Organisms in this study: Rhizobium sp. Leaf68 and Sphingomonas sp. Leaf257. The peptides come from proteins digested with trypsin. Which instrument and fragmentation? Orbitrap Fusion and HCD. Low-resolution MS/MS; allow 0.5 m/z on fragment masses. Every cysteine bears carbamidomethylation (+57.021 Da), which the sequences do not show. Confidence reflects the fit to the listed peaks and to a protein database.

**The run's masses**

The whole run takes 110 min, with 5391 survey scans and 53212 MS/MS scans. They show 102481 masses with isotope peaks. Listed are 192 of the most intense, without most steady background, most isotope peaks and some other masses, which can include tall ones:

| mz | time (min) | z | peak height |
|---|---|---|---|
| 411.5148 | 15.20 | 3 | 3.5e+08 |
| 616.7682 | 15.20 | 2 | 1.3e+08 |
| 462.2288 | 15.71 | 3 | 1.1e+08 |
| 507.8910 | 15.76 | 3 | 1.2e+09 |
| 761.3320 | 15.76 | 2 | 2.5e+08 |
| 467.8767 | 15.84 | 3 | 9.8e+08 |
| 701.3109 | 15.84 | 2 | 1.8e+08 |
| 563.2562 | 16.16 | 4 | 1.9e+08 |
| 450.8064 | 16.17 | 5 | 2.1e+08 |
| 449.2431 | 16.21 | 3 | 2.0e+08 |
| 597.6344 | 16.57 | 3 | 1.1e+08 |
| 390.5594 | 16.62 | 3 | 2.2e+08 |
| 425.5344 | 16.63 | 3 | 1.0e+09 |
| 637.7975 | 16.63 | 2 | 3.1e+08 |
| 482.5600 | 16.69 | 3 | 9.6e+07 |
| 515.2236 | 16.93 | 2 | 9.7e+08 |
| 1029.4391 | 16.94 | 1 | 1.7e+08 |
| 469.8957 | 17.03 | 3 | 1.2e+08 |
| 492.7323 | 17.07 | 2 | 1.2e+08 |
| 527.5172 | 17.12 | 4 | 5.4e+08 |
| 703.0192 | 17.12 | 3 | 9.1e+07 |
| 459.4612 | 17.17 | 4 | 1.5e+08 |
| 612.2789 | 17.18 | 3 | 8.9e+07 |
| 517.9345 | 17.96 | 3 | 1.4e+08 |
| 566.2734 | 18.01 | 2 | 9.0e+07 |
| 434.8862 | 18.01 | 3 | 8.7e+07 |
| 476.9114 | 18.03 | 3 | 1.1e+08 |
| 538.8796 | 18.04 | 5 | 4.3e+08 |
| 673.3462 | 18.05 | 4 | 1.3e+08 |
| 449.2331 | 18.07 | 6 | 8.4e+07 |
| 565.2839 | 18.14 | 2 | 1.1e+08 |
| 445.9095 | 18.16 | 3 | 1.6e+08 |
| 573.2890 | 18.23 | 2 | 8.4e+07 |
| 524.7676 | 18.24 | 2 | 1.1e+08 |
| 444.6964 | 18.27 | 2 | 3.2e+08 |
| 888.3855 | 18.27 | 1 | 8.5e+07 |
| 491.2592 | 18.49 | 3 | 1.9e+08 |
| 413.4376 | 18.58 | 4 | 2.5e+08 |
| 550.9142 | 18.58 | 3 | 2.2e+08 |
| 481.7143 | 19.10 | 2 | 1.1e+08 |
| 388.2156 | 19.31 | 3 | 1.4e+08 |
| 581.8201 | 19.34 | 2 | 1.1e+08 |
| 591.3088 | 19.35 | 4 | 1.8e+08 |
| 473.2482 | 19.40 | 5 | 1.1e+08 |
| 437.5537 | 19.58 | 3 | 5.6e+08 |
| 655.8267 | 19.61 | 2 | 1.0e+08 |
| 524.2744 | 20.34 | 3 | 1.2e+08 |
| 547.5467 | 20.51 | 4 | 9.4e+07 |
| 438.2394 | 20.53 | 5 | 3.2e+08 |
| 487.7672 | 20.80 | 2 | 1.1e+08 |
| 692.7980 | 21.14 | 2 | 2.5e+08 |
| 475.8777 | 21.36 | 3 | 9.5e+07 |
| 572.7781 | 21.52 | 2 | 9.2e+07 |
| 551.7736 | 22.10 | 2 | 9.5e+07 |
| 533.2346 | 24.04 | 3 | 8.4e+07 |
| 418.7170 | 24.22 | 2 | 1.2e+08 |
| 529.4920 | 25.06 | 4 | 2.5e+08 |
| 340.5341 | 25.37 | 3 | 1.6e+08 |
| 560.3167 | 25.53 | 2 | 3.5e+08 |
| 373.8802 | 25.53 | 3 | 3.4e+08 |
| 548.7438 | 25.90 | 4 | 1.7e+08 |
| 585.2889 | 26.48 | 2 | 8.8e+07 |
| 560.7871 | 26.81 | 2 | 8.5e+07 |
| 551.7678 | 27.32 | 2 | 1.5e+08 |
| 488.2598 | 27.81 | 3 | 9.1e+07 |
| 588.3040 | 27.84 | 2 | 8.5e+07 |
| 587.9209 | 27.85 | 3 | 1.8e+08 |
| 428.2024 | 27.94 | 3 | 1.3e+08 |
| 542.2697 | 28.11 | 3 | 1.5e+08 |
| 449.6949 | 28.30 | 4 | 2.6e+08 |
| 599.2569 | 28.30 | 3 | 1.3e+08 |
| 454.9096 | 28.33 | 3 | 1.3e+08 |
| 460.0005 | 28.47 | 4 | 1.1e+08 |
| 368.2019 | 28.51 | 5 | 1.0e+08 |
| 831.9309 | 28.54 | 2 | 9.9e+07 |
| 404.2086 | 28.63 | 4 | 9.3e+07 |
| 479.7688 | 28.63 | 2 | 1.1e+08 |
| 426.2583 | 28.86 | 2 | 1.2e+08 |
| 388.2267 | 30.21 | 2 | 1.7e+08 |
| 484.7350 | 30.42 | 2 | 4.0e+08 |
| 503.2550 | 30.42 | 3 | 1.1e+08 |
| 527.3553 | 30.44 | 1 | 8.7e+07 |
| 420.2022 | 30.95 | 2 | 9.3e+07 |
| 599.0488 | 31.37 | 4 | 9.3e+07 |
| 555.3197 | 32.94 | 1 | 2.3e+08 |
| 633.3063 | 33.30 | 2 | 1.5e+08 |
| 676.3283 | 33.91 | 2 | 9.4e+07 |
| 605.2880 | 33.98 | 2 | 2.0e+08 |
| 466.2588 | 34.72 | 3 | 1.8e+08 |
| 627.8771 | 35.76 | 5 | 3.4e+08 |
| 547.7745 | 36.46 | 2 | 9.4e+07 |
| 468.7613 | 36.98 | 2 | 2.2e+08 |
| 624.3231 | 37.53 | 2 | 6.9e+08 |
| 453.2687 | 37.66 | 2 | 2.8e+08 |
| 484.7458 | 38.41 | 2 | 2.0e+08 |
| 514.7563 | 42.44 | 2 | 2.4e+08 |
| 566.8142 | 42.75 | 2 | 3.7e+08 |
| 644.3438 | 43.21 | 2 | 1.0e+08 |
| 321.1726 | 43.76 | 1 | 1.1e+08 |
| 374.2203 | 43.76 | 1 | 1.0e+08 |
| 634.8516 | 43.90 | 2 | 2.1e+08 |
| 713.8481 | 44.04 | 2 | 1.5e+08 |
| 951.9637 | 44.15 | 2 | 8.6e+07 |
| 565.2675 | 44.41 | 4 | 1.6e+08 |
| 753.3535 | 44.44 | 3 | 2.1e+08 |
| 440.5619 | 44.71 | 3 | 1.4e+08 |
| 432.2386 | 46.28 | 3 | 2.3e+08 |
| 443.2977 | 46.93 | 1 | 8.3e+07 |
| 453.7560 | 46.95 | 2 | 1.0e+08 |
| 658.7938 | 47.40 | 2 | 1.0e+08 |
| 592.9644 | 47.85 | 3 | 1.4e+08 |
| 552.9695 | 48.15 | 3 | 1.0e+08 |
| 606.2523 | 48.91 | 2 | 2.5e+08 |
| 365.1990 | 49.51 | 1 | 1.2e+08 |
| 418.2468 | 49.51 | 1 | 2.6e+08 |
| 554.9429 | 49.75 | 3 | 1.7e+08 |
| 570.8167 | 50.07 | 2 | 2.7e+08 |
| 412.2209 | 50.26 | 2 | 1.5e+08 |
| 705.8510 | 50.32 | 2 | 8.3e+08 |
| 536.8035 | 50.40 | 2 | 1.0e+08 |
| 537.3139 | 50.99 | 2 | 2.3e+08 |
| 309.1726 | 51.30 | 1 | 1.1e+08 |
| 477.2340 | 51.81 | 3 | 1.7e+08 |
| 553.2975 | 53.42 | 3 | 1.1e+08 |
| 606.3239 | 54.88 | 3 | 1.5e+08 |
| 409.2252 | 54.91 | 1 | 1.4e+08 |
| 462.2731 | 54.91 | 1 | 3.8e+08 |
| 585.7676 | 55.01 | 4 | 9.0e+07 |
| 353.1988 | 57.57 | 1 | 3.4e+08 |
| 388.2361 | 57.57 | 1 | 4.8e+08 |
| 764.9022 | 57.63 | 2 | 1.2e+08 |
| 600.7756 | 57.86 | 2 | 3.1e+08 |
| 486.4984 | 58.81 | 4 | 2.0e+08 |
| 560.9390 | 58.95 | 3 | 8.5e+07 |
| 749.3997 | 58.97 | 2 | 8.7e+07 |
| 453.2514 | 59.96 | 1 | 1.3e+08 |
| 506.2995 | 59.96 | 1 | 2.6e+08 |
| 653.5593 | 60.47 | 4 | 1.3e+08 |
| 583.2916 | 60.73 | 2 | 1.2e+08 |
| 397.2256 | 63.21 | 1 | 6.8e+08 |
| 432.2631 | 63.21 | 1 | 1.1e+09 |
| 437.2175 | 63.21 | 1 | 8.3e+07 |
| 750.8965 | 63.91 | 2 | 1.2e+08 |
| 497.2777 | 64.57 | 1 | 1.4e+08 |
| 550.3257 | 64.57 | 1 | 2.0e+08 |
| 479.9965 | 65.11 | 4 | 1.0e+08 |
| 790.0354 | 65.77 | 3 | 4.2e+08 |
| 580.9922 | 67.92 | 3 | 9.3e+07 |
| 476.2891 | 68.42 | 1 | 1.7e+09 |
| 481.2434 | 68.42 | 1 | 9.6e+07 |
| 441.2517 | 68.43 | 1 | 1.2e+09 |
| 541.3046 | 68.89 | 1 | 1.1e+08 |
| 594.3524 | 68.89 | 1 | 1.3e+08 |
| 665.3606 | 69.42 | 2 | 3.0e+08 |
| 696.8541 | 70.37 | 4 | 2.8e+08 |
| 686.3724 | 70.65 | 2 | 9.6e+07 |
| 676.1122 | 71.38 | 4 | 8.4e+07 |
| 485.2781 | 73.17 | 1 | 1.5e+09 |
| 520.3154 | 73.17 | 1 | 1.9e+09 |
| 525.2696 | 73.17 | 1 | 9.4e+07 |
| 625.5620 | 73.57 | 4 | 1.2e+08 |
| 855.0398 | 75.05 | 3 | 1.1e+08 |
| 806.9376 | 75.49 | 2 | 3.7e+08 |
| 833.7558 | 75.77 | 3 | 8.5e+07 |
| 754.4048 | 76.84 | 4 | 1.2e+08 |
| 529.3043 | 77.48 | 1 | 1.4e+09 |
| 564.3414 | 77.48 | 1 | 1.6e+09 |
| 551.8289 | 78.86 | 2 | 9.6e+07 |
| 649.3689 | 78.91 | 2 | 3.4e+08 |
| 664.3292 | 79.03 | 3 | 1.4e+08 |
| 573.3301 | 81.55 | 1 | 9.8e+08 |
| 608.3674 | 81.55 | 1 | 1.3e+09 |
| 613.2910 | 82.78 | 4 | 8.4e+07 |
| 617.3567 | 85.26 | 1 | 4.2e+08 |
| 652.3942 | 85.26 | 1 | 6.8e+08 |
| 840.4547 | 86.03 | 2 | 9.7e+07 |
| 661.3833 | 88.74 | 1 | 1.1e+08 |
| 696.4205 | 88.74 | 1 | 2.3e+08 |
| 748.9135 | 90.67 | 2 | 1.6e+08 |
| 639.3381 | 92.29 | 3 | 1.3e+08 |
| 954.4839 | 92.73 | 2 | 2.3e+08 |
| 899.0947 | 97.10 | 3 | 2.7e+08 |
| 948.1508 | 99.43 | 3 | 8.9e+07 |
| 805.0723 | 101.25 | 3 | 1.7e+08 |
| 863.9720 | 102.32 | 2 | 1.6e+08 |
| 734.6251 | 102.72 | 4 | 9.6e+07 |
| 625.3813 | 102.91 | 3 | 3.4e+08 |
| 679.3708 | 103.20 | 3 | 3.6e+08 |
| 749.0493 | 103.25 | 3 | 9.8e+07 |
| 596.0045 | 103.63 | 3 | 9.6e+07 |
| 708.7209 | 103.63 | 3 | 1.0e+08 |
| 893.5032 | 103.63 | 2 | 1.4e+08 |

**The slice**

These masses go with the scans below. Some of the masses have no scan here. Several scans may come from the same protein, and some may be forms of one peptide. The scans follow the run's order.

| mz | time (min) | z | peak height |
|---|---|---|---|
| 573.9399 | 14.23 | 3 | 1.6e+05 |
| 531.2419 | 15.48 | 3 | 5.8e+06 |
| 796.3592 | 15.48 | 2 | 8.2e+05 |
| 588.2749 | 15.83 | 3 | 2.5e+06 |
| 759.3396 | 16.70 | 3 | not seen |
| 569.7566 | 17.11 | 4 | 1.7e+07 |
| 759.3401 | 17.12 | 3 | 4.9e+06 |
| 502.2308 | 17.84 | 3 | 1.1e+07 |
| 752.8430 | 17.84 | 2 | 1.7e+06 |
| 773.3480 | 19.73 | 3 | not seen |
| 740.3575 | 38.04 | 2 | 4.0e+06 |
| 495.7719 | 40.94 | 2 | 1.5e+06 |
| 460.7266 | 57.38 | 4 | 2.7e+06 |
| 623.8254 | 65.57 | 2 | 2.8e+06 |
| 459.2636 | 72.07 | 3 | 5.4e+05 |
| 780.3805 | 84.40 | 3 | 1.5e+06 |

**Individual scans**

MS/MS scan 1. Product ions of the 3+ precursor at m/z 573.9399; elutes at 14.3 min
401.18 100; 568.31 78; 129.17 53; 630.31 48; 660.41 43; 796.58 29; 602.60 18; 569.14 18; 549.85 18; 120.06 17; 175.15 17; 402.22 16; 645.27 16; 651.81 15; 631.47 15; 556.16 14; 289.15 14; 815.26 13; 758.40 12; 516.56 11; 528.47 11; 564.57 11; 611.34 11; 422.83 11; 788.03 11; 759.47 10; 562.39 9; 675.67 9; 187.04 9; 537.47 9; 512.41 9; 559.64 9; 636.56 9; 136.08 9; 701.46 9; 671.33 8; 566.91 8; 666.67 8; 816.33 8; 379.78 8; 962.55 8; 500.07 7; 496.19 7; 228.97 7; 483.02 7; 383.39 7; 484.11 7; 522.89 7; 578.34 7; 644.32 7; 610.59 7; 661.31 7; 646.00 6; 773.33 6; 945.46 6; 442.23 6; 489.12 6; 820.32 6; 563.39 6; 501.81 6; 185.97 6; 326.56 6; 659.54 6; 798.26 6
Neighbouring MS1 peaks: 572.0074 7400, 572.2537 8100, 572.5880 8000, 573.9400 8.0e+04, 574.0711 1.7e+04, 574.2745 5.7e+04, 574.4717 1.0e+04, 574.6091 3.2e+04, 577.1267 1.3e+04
Best match: KGGQESGGNFKNDPER
Certainty: 0.99
Peak annotations: 401.18 [y3] | 568.31 [p-H2O^3] | 630.31 [y5] | 660.41 [b13^2] | 796.58 [y15^2] | 120.06 [immonium F] | 175.15 [y1] | 402.22 [y3+i] | 631.47 [y5+i] | 815.26 [b9] | 758.40 [y6] | 675.67 [y12^2] | 512.41 [y14^3] | 701.46 [b8] | 816.33 [b9+i] | 379.78 [y6^2] | 962.55 [b10] | 644.32 [b7] | 773.33 [b15^2] | 945.46 [b10-NH3]

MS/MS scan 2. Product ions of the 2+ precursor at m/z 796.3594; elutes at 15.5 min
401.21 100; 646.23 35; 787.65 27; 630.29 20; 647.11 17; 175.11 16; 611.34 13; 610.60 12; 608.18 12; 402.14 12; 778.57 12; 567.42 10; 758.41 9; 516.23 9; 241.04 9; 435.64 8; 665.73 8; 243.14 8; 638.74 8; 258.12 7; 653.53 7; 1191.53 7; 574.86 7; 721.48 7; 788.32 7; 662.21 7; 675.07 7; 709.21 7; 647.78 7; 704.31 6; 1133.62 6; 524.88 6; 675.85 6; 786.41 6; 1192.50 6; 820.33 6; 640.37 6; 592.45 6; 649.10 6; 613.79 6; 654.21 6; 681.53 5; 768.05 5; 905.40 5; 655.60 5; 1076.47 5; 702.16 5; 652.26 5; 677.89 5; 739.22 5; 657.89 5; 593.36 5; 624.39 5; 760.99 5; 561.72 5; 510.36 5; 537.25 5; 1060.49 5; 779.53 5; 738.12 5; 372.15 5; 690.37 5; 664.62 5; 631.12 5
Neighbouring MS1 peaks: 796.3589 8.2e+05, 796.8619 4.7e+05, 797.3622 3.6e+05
Relative to scan 1, this peptide measures about 128.09 Da lighter. The peaks in common include scan 1's y1, y3, y5 and y6.
Best match: GGQESGGNFKNDPER
Certainty: 0.99
Peak annotations: 401.21 [y3] | 787.65 [p-H2O^2] | 630.29 [y5] | 175.11 [y1] | 402.14 [y3+i] | 567.42 [y10^2] | 758.41 [y6] | 516.23 [b6 or y4] | 243.14 [b3] | 1191.53 [b12] | 1133.62 [y10] | 1192.50 [b12+i] | 905.40 [y7] | 510.36 [y8^2] | 372.15 [b4] | 631.12 [y5+i]

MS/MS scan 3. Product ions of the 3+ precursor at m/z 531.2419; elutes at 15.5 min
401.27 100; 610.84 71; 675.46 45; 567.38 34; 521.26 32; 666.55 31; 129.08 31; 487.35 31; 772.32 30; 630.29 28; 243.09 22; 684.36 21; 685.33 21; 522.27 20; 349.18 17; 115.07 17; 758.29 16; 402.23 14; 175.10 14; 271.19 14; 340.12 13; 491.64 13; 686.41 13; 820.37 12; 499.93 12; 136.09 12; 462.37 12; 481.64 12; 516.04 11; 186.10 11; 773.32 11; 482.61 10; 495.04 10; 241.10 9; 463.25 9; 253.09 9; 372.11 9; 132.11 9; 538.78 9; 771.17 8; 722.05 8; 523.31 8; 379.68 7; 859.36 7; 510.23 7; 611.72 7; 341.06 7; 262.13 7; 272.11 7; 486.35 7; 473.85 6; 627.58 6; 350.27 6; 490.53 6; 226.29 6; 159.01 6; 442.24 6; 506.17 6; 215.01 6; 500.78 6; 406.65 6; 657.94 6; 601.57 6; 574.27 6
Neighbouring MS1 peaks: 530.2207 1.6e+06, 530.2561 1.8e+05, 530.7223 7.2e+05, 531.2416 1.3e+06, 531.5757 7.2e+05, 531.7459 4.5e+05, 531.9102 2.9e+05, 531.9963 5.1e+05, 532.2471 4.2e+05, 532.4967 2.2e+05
The same neutral mass as scan 2, at another charge and at about the same time. The peaks in common include scan 2's b3, b4, y1, y3, y5, y6, y8^2 and y10^2.
Best match: GGQESGGNFKNDPER
Certainty: 0.99
Peak annotations: 401.27 [y3] | 610.84 [y11^2] | 675.46 [y12^2] | 567.38 [y10^2] | 630.29 [y5] | 243.09 [b3] | 115.07 [b2] | 758.29 [y6] | 402.23 [y3+i] | 175.10 [y1] | 481.64 [b10^2] | 372.11 [b4] | 538.78 [y9^2 or b11^2] | 379.68 [y6^2] | 510.23 [y8^2] | 442.24 [b5-NH3] | 215.01 [a3]

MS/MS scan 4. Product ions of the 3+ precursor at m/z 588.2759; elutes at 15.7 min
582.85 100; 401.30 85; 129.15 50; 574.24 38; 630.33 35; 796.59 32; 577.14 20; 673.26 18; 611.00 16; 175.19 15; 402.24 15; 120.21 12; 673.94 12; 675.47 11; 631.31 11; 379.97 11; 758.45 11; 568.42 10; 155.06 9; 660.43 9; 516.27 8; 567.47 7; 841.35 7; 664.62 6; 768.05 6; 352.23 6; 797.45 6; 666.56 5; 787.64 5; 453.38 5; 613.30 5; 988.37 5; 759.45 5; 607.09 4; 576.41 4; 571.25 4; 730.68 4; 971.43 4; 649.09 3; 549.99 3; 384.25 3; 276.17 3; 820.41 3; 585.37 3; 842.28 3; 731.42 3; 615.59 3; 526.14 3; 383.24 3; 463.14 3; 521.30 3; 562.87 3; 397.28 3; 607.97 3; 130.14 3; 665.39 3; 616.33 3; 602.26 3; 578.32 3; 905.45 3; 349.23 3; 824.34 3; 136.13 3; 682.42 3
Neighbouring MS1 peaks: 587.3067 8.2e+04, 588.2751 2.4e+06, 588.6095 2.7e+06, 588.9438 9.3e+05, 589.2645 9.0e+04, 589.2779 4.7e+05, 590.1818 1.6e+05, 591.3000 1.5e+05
Against scan 1, the neutral mass is about 43.01 Da heavier. The peaks in common include that scan's y1, y3, y6, y6^2, y12^2 and y15^2.
Best match: (carb)-KGGQESGGNFKNDPER
Certainty: 0.75
Peak annotations: 401.30 [y3] | 630.33 [y5 or b6] | 796.59 [y15^2] | 673.26 [b13-H2O^2 or b13-NH3^2] | 611.00 [y11^2] | 175.19 [y1] | 402.24 [y3+i] | 120.21 [immonium F] | 675.47 [y12^2] | 379.97 [y6^2] | 758.45 [y6] | 516.27 [y4] | 841.35 [b9-NH3] | 768.05 [y14^2] | 759.45 [y6+i] | 384.25 [y3-NH3] | 842.28 [b9-NH3+i] | 383.24 [y3-H2O] | 905.45 [y7]

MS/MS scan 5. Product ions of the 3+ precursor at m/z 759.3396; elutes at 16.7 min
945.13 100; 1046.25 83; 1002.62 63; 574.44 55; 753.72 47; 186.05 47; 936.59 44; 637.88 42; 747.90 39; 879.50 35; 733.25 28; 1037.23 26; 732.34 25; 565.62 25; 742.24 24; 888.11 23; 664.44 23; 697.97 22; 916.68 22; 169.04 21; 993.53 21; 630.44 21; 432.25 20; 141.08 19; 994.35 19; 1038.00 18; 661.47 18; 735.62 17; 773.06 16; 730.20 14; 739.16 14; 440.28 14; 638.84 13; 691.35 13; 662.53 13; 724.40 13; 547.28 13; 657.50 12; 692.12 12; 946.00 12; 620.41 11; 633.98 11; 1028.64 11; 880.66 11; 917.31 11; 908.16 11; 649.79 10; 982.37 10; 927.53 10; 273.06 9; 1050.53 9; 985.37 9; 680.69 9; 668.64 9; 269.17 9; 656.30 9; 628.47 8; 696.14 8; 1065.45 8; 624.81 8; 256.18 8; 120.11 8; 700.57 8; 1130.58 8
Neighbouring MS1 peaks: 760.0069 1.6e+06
Best match: ADSNGGGGRENNPGNFANDREK
Certainty: 0.99
Peak annotations: 945.13 [y18^2] | 574.44 [y10^2] | 753.72 [p-H2O^3] | 879.50 [y7] | 732.34 [y6] | 888.11 [y16^2] | 916.68 [y17^2] | 169.04 [b2-H2O] | 993.53 [y8] | 630.44 [y18^3] | 432.25 [y3] | 661.47 [y5] | 773.06 [b16^2] | 440.28 [y7^2] | 547.28 [y4] | 880.66 [y7+i] | 1050.53 [y9] | 668.64 [y19^3] | 1065.45 [b21^2] | 256.18 [b3-H2O] | 120.11 [immonium F] | 1130.58 [y10-NH3]

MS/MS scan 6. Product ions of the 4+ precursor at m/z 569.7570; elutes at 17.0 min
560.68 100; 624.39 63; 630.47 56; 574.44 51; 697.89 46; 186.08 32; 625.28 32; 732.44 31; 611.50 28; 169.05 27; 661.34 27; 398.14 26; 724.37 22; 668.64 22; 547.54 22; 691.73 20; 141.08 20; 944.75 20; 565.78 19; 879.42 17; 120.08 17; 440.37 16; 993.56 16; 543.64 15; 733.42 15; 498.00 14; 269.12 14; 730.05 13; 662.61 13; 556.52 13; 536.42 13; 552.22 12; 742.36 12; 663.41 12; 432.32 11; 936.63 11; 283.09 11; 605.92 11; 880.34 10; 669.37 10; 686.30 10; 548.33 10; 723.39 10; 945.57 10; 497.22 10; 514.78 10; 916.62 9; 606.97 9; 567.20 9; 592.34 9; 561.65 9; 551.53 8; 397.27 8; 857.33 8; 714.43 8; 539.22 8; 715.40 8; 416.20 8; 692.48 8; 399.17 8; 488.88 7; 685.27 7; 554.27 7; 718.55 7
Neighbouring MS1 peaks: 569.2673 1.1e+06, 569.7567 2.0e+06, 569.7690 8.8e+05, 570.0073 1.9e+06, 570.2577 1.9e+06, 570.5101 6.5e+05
Same neutral mass as scan 5, in a different charge state and at about the same time. The peaks in common include that scan's y6, y7, y7^2, y8, y10^2, y17^2, y18^3 and y19^3.
Best match: ADSNGGGGRENNPGNFANDREK
Certainty: 0.99
Peak annotations: 630.47 [y18^3] | 574.44 [y10^2] | 732.44 [y6] | 169.05 [b2-H2O] | 661.34 [y5] | 668.64 [y19^3] | 547.54 [y4] | 879.42 [y7] | 120.08 [immonium F] | 440.37 [y7^2] | 993.56 [y8] | 733.42 [y6+i] | 556.52 [b12-H2O^2] | 432.32 [y3] | 880.34 [y7+i] | 916.62 [y17^2] | 714.43 [y6-H2O] | 554.27 [y14^3]

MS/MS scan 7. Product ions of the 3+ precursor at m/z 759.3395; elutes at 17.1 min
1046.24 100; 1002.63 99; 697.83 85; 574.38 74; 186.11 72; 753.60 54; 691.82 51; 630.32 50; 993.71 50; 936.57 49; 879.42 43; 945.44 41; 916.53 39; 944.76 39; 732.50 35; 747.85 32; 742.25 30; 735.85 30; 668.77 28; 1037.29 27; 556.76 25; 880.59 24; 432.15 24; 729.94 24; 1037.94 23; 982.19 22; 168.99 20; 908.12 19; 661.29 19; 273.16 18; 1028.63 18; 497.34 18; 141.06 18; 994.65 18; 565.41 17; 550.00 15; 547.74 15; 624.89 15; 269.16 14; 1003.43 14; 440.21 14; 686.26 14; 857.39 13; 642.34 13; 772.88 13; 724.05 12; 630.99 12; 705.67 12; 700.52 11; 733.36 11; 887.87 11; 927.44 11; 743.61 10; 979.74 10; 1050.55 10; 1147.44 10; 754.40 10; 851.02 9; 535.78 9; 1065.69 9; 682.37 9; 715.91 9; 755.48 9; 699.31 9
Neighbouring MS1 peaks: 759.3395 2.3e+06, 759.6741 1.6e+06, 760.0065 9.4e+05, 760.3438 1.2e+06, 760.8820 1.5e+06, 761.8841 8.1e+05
The same precursor as scan 5 and at about the same time. Recurring here: that scan's y7, y8, y9, y10^2, y16^2, y17^2, y18^2 and y18^3.
Best match: ADSNGGGGRENNPGNFANDREK
Certainty: 0.99
Peak annotations: 574.38 [y10^2] | 753.60 [p-H2O^3] | 630.32 [y18^3] | 993.71 [y8] | 879.42 [y7] | 916.53 [y17^2] | 944.76 [y18^2] | 732.50 [y6] | 735.85 [y21^3] | 880.59 [y7+i] | 432.15 [y3] | 661.29 [y5] | 497.34 [y8^2] | 994.65 [y8+i] | 565.41 [b12^2] | 642.34 [b14^2] | 772.88 [b16^2] | 733.36 [y6+i] | 887.87 [y16^2] | 1050.55 [y9] | 1147.44 [y10] | 1065.69 [b21^2] | 699.31 [b15^2]

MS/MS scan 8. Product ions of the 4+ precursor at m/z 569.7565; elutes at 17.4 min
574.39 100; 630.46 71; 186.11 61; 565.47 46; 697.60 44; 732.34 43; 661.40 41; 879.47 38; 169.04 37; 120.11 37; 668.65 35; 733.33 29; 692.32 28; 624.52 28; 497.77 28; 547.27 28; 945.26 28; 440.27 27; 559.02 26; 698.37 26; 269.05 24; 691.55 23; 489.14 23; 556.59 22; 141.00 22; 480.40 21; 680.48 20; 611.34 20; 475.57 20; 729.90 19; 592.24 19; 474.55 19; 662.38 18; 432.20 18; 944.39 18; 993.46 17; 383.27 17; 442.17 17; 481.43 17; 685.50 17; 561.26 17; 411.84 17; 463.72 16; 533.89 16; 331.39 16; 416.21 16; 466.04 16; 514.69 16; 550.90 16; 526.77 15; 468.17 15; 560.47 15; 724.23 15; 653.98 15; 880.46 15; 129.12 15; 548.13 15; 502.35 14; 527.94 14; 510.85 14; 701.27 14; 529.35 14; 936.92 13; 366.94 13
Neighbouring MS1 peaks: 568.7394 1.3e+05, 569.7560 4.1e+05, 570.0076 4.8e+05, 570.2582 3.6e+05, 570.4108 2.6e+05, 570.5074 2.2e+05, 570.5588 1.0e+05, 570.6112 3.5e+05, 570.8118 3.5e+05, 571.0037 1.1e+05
Same neutral mass as scan 5, in a different charge state. Recurring here: scan 5's y6, y7, y7^2, y8, y10^2, y18^2, y18^3 and y19^3.
Best match: ADSNGGGGRENNPGNFANDREK
Certainty: 0.99
Peak annotations: 574.39 [y10^2] | 630.46 [y18^3] | 697.60 [y20^3] | 732.34 [y6] | 661.40 [y5] | 879.47 [y7] | 169.04 [b2-H2O] | 120.11 [immonium F] | 668.65 [y19^3] | 547.27 [y4] | 945.26 [y18^2] | 440.27 [y7^2] | 662.38 [y5+i] | 432.20 [y3] | 993.46 [y8] | 331.39 [y5^2] | 880.46 [y7+i] | 129.12 [y1-H2O]

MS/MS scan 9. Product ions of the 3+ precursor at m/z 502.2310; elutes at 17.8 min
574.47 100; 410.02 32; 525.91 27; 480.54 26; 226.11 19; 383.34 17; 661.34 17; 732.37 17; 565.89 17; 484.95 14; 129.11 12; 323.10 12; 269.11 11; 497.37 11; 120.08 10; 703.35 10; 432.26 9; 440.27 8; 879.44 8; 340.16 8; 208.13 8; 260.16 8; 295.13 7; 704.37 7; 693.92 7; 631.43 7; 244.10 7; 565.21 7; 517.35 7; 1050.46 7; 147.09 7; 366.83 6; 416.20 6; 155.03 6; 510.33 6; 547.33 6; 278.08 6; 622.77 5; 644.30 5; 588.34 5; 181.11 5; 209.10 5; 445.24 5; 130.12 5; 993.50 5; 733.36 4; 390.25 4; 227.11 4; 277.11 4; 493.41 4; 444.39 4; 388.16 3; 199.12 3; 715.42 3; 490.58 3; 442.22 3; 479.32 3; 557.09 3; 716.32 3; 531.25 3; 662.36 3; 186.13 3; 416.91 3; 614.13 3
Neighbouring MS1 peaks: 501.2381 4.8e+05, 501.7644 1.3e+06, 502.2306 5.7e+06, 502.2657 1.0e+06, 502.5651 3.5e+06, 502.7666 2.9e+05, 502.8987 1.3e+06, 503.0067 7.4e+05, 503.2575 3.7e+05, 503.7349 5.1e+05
Against scan 7, this peptide measures about 771.33 Da lighter. The peaks in common include that scan's y3, y5, y6, y7, y8, y8^2, y9 and y10^2.
Best match: ENNPGNFANDREK
Certainty: 0.99
Peak annotations: 574.47 [y10^2] | 525.91 [y9^2] | 226.11 [b2-H2O] | 383.34 [y10^3] | 661.34 [y5] | 732.37 [y6] | 129.11 [y1-H2O] | 497.37 [y8^2] | 120.08 [immonium F] | 432.26 [y3] | 440.27 [y7^2] | 879.44 [y7] | 340.16 [b3-H2O] | 631.43 [y11^2] | 244.10 [b2] | 1050.46 [y9] | 147.09 [y1] | 366.83 [y6^2] | 547.33 [y4] | 644.30 [y5-NH3] | 993.50 [y8] | 733.36 [y6+i] | 662.36 [y5+i]

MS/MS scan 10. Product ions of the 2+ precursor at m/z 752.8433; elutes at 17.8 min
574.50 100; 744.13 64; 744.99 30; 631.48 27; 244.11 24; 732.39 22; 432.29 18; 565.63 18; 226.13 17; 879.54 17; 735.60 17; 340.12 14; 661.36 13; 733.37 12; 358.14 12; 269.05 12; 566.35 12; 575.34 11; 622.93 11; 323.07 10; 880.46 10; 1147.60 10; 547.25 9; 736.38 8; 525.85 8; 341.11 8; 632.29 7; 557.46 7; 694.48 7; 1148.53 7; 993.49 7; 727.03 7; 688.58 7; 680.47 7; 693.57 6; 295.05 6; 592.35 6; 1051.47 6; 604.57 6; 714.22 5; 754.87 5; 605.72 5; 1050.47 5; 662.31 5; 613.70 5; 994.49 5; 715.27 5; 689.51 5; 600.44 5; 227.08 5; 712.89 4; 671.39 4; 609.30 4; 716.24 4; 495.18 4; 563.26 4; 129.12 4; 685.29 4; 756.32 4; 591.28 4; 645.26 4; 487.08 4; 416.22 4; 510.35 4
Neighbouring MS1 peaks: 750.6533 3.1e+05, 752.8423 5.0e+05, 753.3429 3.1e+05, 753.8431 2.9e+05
The same neutral mass as scan 9, at another charge and at about the same time. Shared peaks include scan 9's y5, y6, y7, y8, y9, y9^2, y10^2 and y11^2.
Best match: ENNPGNFANDREK
Certainty: 0.99
Peak annotations: 574.50 [y10^2] | 744.13 [p-H2O^2] | 631.48 [y11^2] | 244.11 [b2] | 732.39 [y6] | 432.29 [y3] | 226.13 [b2-H2O] | 879.54 [y7] | 340.12 [b3-H2O] | 661.36 [y5] | 733.37 [y6+i] | 358.14 [b3] | 880.46 [y7+i] | 1147.60 [y10] | 547.25 [y4] | 525.85 [y9^2] | 1148.53 [y10+i] | 993.49 [y8] | 1050.47 [y9] | 662.31 [y5+i] | 994.49 [y8+i] | 609.30 [b6-NH3] | 495.18 [b5-NH3] | 129.12 [y1-H2O] | 756.32 [b7-NH3]

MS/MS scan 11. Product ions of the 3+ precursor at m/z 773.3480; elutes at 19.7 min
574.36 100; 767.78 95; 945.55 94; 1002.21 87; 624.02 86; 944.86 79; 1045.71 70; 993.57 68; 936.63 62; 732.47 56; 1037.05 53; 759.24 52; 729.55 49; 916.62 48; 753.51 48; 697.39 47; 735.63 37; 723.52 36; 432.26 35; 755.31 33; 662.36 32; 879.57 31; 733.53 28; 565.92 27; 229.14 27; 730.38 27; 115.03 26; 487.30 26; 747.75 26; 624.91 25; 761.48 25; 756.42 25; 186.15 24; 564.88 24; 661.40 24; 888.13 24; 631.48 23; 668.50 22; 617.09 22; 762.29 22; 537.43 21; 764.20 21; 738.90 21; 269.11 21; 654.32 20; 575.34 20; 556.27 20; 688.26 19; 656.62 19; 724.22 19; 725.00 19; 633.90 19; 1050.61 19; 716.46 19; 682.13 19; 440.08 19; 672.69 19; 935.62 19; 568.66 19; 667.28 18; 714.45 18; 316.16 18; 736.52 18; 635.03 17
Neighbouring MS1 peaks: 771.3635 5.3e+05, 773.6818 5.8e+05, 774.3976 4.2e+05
Against scan 6, the neutral mass is about 42.02 Da heavier. Shared peaks include scan 6's y3, y5, y6, y7, y8, y10^2, y17^2 and y19^3.
Best match: (ac)-ADSNGGGGRENNPGNFANDREK
Certainty: 0.90
Peak annotations: 574.36 [y10^2] | 767.78 [p-H2O^3] | 1002.21 [y19^2] | 944.86 [y18^2] | 1045.71 [y20^2] | 993.57 [y8] | 732.47 [y6] | 916.62 [y17^2] | 697.39 [y20^3] | 432.26 [y3] | 879.57 [y7] | 733.53 [y6+i] | 229.14 [b2] | 487.30 [b5] | 661.40 [y5] | 888.13 [y16^2] | 631.48 [y11^2] | 668.50 [y19^3] | 654.32 [b14-H2O^2] | 688.26 [y12^2] | 1050.61 [y9] | 714.45 [y6-H2O] | 316.16 [b3]

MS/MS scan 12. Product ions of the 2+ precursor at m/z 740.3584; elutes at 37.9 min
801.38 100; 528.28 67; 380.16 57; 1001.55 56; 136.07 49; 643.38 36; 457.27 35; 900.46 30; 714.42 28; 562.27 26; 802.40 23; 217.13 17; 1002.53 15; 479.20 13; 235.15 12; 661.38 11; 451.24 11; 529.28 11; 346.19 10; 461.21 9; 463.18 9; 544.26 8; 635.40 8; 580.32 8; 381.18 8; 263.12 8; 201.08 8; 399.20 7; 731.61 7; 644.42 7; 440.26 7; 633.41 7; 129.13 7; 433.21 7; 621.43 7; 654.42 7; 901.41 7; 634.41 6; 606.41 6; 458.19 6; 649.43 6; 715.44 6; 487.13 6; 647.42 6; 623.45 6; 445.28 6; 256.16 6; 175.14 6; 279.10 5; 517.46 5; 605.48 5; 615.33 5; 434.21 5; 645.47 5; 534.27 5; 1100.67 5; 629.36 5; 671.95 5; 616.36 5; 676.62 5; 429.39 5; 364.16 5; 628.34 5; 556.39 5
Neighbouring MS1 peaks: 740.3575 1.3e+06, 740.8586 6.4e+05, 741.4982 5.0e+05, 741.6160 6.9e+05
Best match: TDYVTVSADAPQGR
Certainty: 0.99
Peak annotations: 801.38 [y8] | 528.28 [y5] | 380.16 [b3] | 1001.55 [y10] | 136.07 [immonium Y] | 643.38 [y6] | 457.27 [y4] | 900.46 [y9] | 714.42 [y7] | 562.27 [b5-H2O] | 802.40 [y8+i] | 217.13 [b2] | 1002.53 [y10+i] | 479.20 [b4] | 661.38 [b6-H2O] | 451.24 [a4] | 529.28 [y5+i] | 461.21 [b4-H2O] | 580.32 [b5] | 381.18 [b3+i] | 644.42 [y6+i] | 440.26 [y4-NH3] | 901.41 [y9+i] | 458.19 [y4+i] | 715.44 [y7+i] | 175.14 [y1] | 1100.67 [y11]

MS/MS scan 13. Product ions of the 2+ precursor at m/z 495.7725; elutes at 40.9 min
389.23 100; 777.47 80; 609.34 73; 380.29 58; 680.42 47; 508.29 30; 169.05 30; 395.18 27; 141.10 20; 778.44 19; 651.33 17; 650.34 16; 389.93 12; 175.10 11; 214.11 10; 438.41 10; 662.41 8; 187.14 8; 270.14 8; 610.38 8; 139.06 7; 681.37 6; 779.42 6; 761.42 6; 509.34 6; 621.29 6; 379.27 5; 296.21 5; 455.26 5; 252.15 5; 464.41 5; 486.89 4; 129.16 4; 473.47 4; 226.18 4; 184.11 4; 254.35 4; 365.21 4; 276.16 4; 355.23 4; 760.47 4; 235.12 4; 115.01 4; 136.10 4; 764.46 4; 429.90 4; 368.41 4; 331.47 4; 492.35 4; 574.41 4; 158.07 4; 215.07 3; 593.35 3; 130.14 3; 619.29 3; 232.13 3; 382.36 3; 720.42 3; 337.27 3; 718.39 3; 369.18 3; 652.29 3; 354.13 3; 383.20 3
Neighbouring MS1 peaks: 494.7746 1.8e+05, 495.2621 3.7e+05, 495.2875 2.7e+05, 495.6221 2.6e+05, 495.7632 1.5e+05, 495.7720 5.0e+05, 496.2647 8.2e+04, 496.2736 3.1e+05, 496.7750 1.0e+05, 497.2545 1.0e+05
Best match: GGVPATLGYR
Certainty: 0.99
Peak annotations: 389.23 [y7^2] | 777.47 [y7] | 609.34 [y5] | 380.29 [y7-H2O^2] | 680.42 [y6] | 508.29 [y4] | 395.18 [y3] | 778.44 [y7+i] | 175.10 [y1] | 214.11 [b3] | 662.41 [y6-H2O] | 610.38 [y5+i] | 681.37 [y6+i] | 509.34 [y4+i] | 455.26 [a6] | 760.47 [y7-NH3] | 115.01 [b2] | 136.10 [immonium Y] | 158.07 [y1-NH3] | 382.36 [b5]

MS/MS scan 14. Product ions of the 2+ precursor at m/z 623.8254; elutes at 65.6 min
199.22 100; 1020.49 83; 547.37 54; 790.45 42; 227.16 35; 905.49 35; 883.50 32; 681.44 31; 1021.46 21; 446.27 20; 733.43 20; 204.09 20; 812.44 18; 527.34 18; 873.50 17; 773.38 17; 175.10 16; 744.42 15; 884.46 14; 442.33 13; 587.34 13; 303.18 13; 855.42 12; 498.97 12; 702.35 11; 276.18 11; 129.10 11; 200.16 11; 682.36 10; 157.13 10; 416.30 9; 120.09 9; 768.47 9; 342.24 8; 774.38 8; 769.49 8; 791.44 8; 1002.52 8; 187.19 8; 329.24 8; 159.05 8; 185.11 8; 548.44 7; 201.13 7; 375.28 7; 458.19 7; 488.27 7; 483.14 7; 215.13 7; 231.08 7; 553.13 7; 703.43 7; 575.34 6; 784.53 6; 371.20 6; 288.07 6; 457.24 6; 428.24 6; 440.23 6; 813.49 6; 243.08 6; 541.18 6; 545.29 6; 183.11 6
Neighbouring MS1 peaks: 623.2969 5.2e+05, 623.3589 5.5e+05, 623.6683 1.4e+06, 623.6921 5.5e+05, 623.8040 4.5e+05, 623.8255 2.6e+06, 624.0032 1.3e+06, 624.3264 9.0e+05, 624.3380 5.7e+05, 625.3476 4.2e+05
Best match: LLDDGWTAVTR
Certainty: 0.99
Peak annotations: 199.22 [a2] | 1020.49 [y9] | 547.37 [y5] | 790.45 [y7] | 227.16 [b2] | 905.49 [y8] | 1021.46 [y9+i] | 446.27 [y4] | 733.43 [y6] | 773.38 [y7-NH3 or a7] | 175.10 [y1] | 276.18 [y2] | 157.13 [y1-H2O] | 342.24 [b3] | 791.44 [y7+i] | 1002.52 [y9-H2O] | 159.05 [immonium W] | 548.44 [y5+i] | 375.28 [y3] | 457.24 [b4] | 428.24 [y4-H2O] | 440.23 [b4-NH3]

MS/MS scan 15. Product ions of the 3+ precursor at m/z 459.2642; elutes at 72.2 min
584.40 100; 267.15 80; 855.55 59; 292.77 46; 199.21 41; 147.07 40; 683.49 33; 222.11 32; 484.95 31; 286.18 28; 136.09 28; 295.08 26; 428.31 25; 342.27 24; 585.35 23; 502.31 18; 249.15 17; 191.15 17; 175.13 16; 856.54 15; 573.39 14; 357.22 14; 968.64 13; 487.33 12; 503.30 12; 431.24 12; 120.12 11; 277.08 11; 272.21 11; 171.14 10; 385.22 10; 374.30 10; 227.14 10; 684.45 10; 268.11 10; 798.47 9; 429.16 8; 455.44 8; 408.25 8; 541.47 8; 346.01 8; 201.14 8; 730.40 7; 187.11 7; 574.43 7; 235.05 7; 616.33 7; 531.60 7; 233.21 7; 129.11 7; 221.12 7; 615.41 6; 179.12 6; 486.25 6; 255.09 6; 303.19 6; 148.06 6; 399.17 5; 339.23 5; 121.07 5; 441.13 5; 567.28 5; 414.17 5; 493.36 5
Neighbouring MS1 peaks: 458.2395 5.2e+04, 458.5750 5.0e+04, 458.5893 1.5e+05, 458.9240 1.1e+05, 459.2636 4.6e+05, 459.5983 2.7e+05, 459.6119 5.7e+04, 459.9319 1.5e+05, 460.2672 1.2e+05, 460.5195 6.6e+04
Best match: MYLIGDVPLKAR
Certainty: 0.98
Peak annotations: 584.40 [y5] | 267.15 [a2] | 855.55 [y8] | 292.77 [y5^2] | 683.49 [y6] | 484.95 [y9^2] | 286.18 [y8^3] | 136.09 [immonium Y] | 295.08 [b2] | 428.31 [y8^2] | 342.27 [y6^2] | 585.35 [y5+i] | 175.13 [y1] | 856.54 [y8+i] | 357.22 [y3-NH3] | 968.64 [y9] | 487.33 [y4] | 277.08 [b2-H2O] | 374.30 [y3] | 684.45 [y6+i] | 798.47 [y7] | 408.25 [b3] | 541.47 [y10^2] | 567.28 [y5-NH3]

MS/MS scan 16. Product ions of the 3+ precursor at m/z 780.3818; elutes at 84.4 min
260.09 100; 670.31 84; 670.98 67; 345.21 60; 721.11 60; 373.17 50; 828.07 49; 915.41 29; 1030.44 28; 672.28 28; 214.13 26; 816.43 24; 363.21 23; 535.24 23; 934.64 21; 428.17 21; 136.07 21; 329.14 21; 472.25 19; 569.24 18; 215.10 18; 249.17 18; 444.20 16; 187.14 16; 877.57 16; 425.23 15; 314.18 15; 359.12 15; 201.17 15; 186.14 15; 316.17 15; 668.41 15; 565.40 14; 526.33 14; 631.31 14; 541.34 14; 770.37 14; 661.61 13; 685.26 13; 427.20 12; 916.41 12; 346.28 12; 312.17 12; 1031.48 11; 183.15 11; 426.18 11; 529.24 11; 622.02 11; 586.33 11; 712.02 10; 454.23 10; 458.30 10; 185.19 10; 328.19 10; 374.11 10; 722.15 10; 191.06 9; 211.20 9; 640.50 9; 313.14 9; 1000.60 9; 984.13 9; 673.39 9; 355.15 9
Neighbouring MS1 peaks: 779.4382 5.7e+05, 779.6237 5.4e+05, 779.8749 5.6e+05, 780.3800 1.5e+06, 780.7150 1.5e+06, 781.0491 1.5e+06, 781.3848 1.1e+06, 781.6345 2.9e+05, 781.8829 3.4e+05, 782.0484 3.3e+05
Best match: SGDIVNVDVTPIVDGWHGDTSR
Certainty: 0.99
Peak annotations: 260.09 [b3] | 670.31 [y12^2] | 345.21 [y3-H2O or a4] | 721.11 [y13^2] | 373.17 [b4] | 828.07 [y15^2] | 915.41 [y8] | 1030.44 [y9] | 672.28 [y6] | 363.21 [y3] | 535.24 [y5] | 934.64 [y17^2] | 472.25 [b5] | 569.24 [b6-NH3] | 444.20 [a5] | 877.57 [y16^2] | 565.40 [y10^2] | 770.37 [y14^2] | 685.26 [b7] | 916.41 [y8+i] | 1031.48 [y9+i] | 622.02 [y11^2] | 586.33 [b6] | 454.23 [b5-H2O] | 458.30 [y8^2] | 374.11 [b4+i] | 1000.60 [b10] | 984.13 [y18^2] | 673.39 [y6+i] | 355.15 [b4-H2O]

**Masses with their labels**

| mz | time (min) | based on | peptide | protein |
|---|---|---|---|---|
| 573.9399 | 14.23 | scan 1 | KGGQESGGNFKNDPER | General stress protein (A0ABU5LLV5) |
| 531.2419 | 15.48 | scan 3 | GGQESGGNFKNDPER | General stress protein (A0ABU5LLV5) |
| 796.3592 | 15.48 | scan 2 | GGQESGGNFKNDPER | General stress protein (A0ABU5LLV5) |
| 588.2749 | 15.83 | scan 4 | (carb)-KGGQESGGNFKNDPER (uncertain) | General stress protein (A0ABU5LLV5), if the peptide is right |
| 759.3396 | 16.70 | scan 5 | ADSNGGGGRENNPGNFANDREK | General stress protein (A0ABU5LLV5) |
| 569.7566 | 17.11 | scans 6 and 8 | ADSNGGGGRENNPGNFANDREK | General stress protein (A0ABU5LLV5) |
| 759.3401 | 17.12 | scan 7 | ADSNGGGGRENNPGNFANDREK | General stress protein (A0ABU5LLV5) |
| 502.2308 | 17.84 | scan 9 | ENNPGNFANDREK | General stress protein (A0ABU5LLV5) |
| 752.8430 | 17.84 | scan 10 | ENNPGNFANDREK | General stress protein (A0ABU5LLV5) |
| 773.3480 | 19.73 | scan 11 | (ac)-ADSNGGGGRENNPGNFANDREK | General stress protein (A0ABU5LLV5) |
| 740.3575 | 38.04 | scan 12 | TDYVTVSADAPQGR | map |
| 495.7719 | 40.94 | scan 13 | GGVPATLGYR | map |
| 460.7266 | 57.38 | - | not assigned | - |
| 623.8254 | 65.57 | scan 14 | LLDDGWTAVTR | map |
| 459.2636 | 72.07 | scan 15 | MYLIGDVPLKAR | map |
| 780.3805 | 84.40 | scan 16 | SGDIVNVDVTPIVDGWHGDTSR | map |

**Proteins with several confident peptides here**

- Scans 1, 2, 3, 5, 6, 7, 8, 9, 10 and 11: 4 peptides of General stress protein (N4G62_02540, A0ABU5LLV5, Sphingomonas sanguinis). These scans cover residues 2-23 and 30-45 of its 65 residues. Scan 4 may belong here too.
- Scans 12, 13, 14, 15 and 16: 5 peptides of Methionine aminopeptidase (map, A0ABU5LKM0, Sphingomonas sanguinis). These scans cover residues 2-15, 69-78, 104-137 and 230-240 of its 275 residues.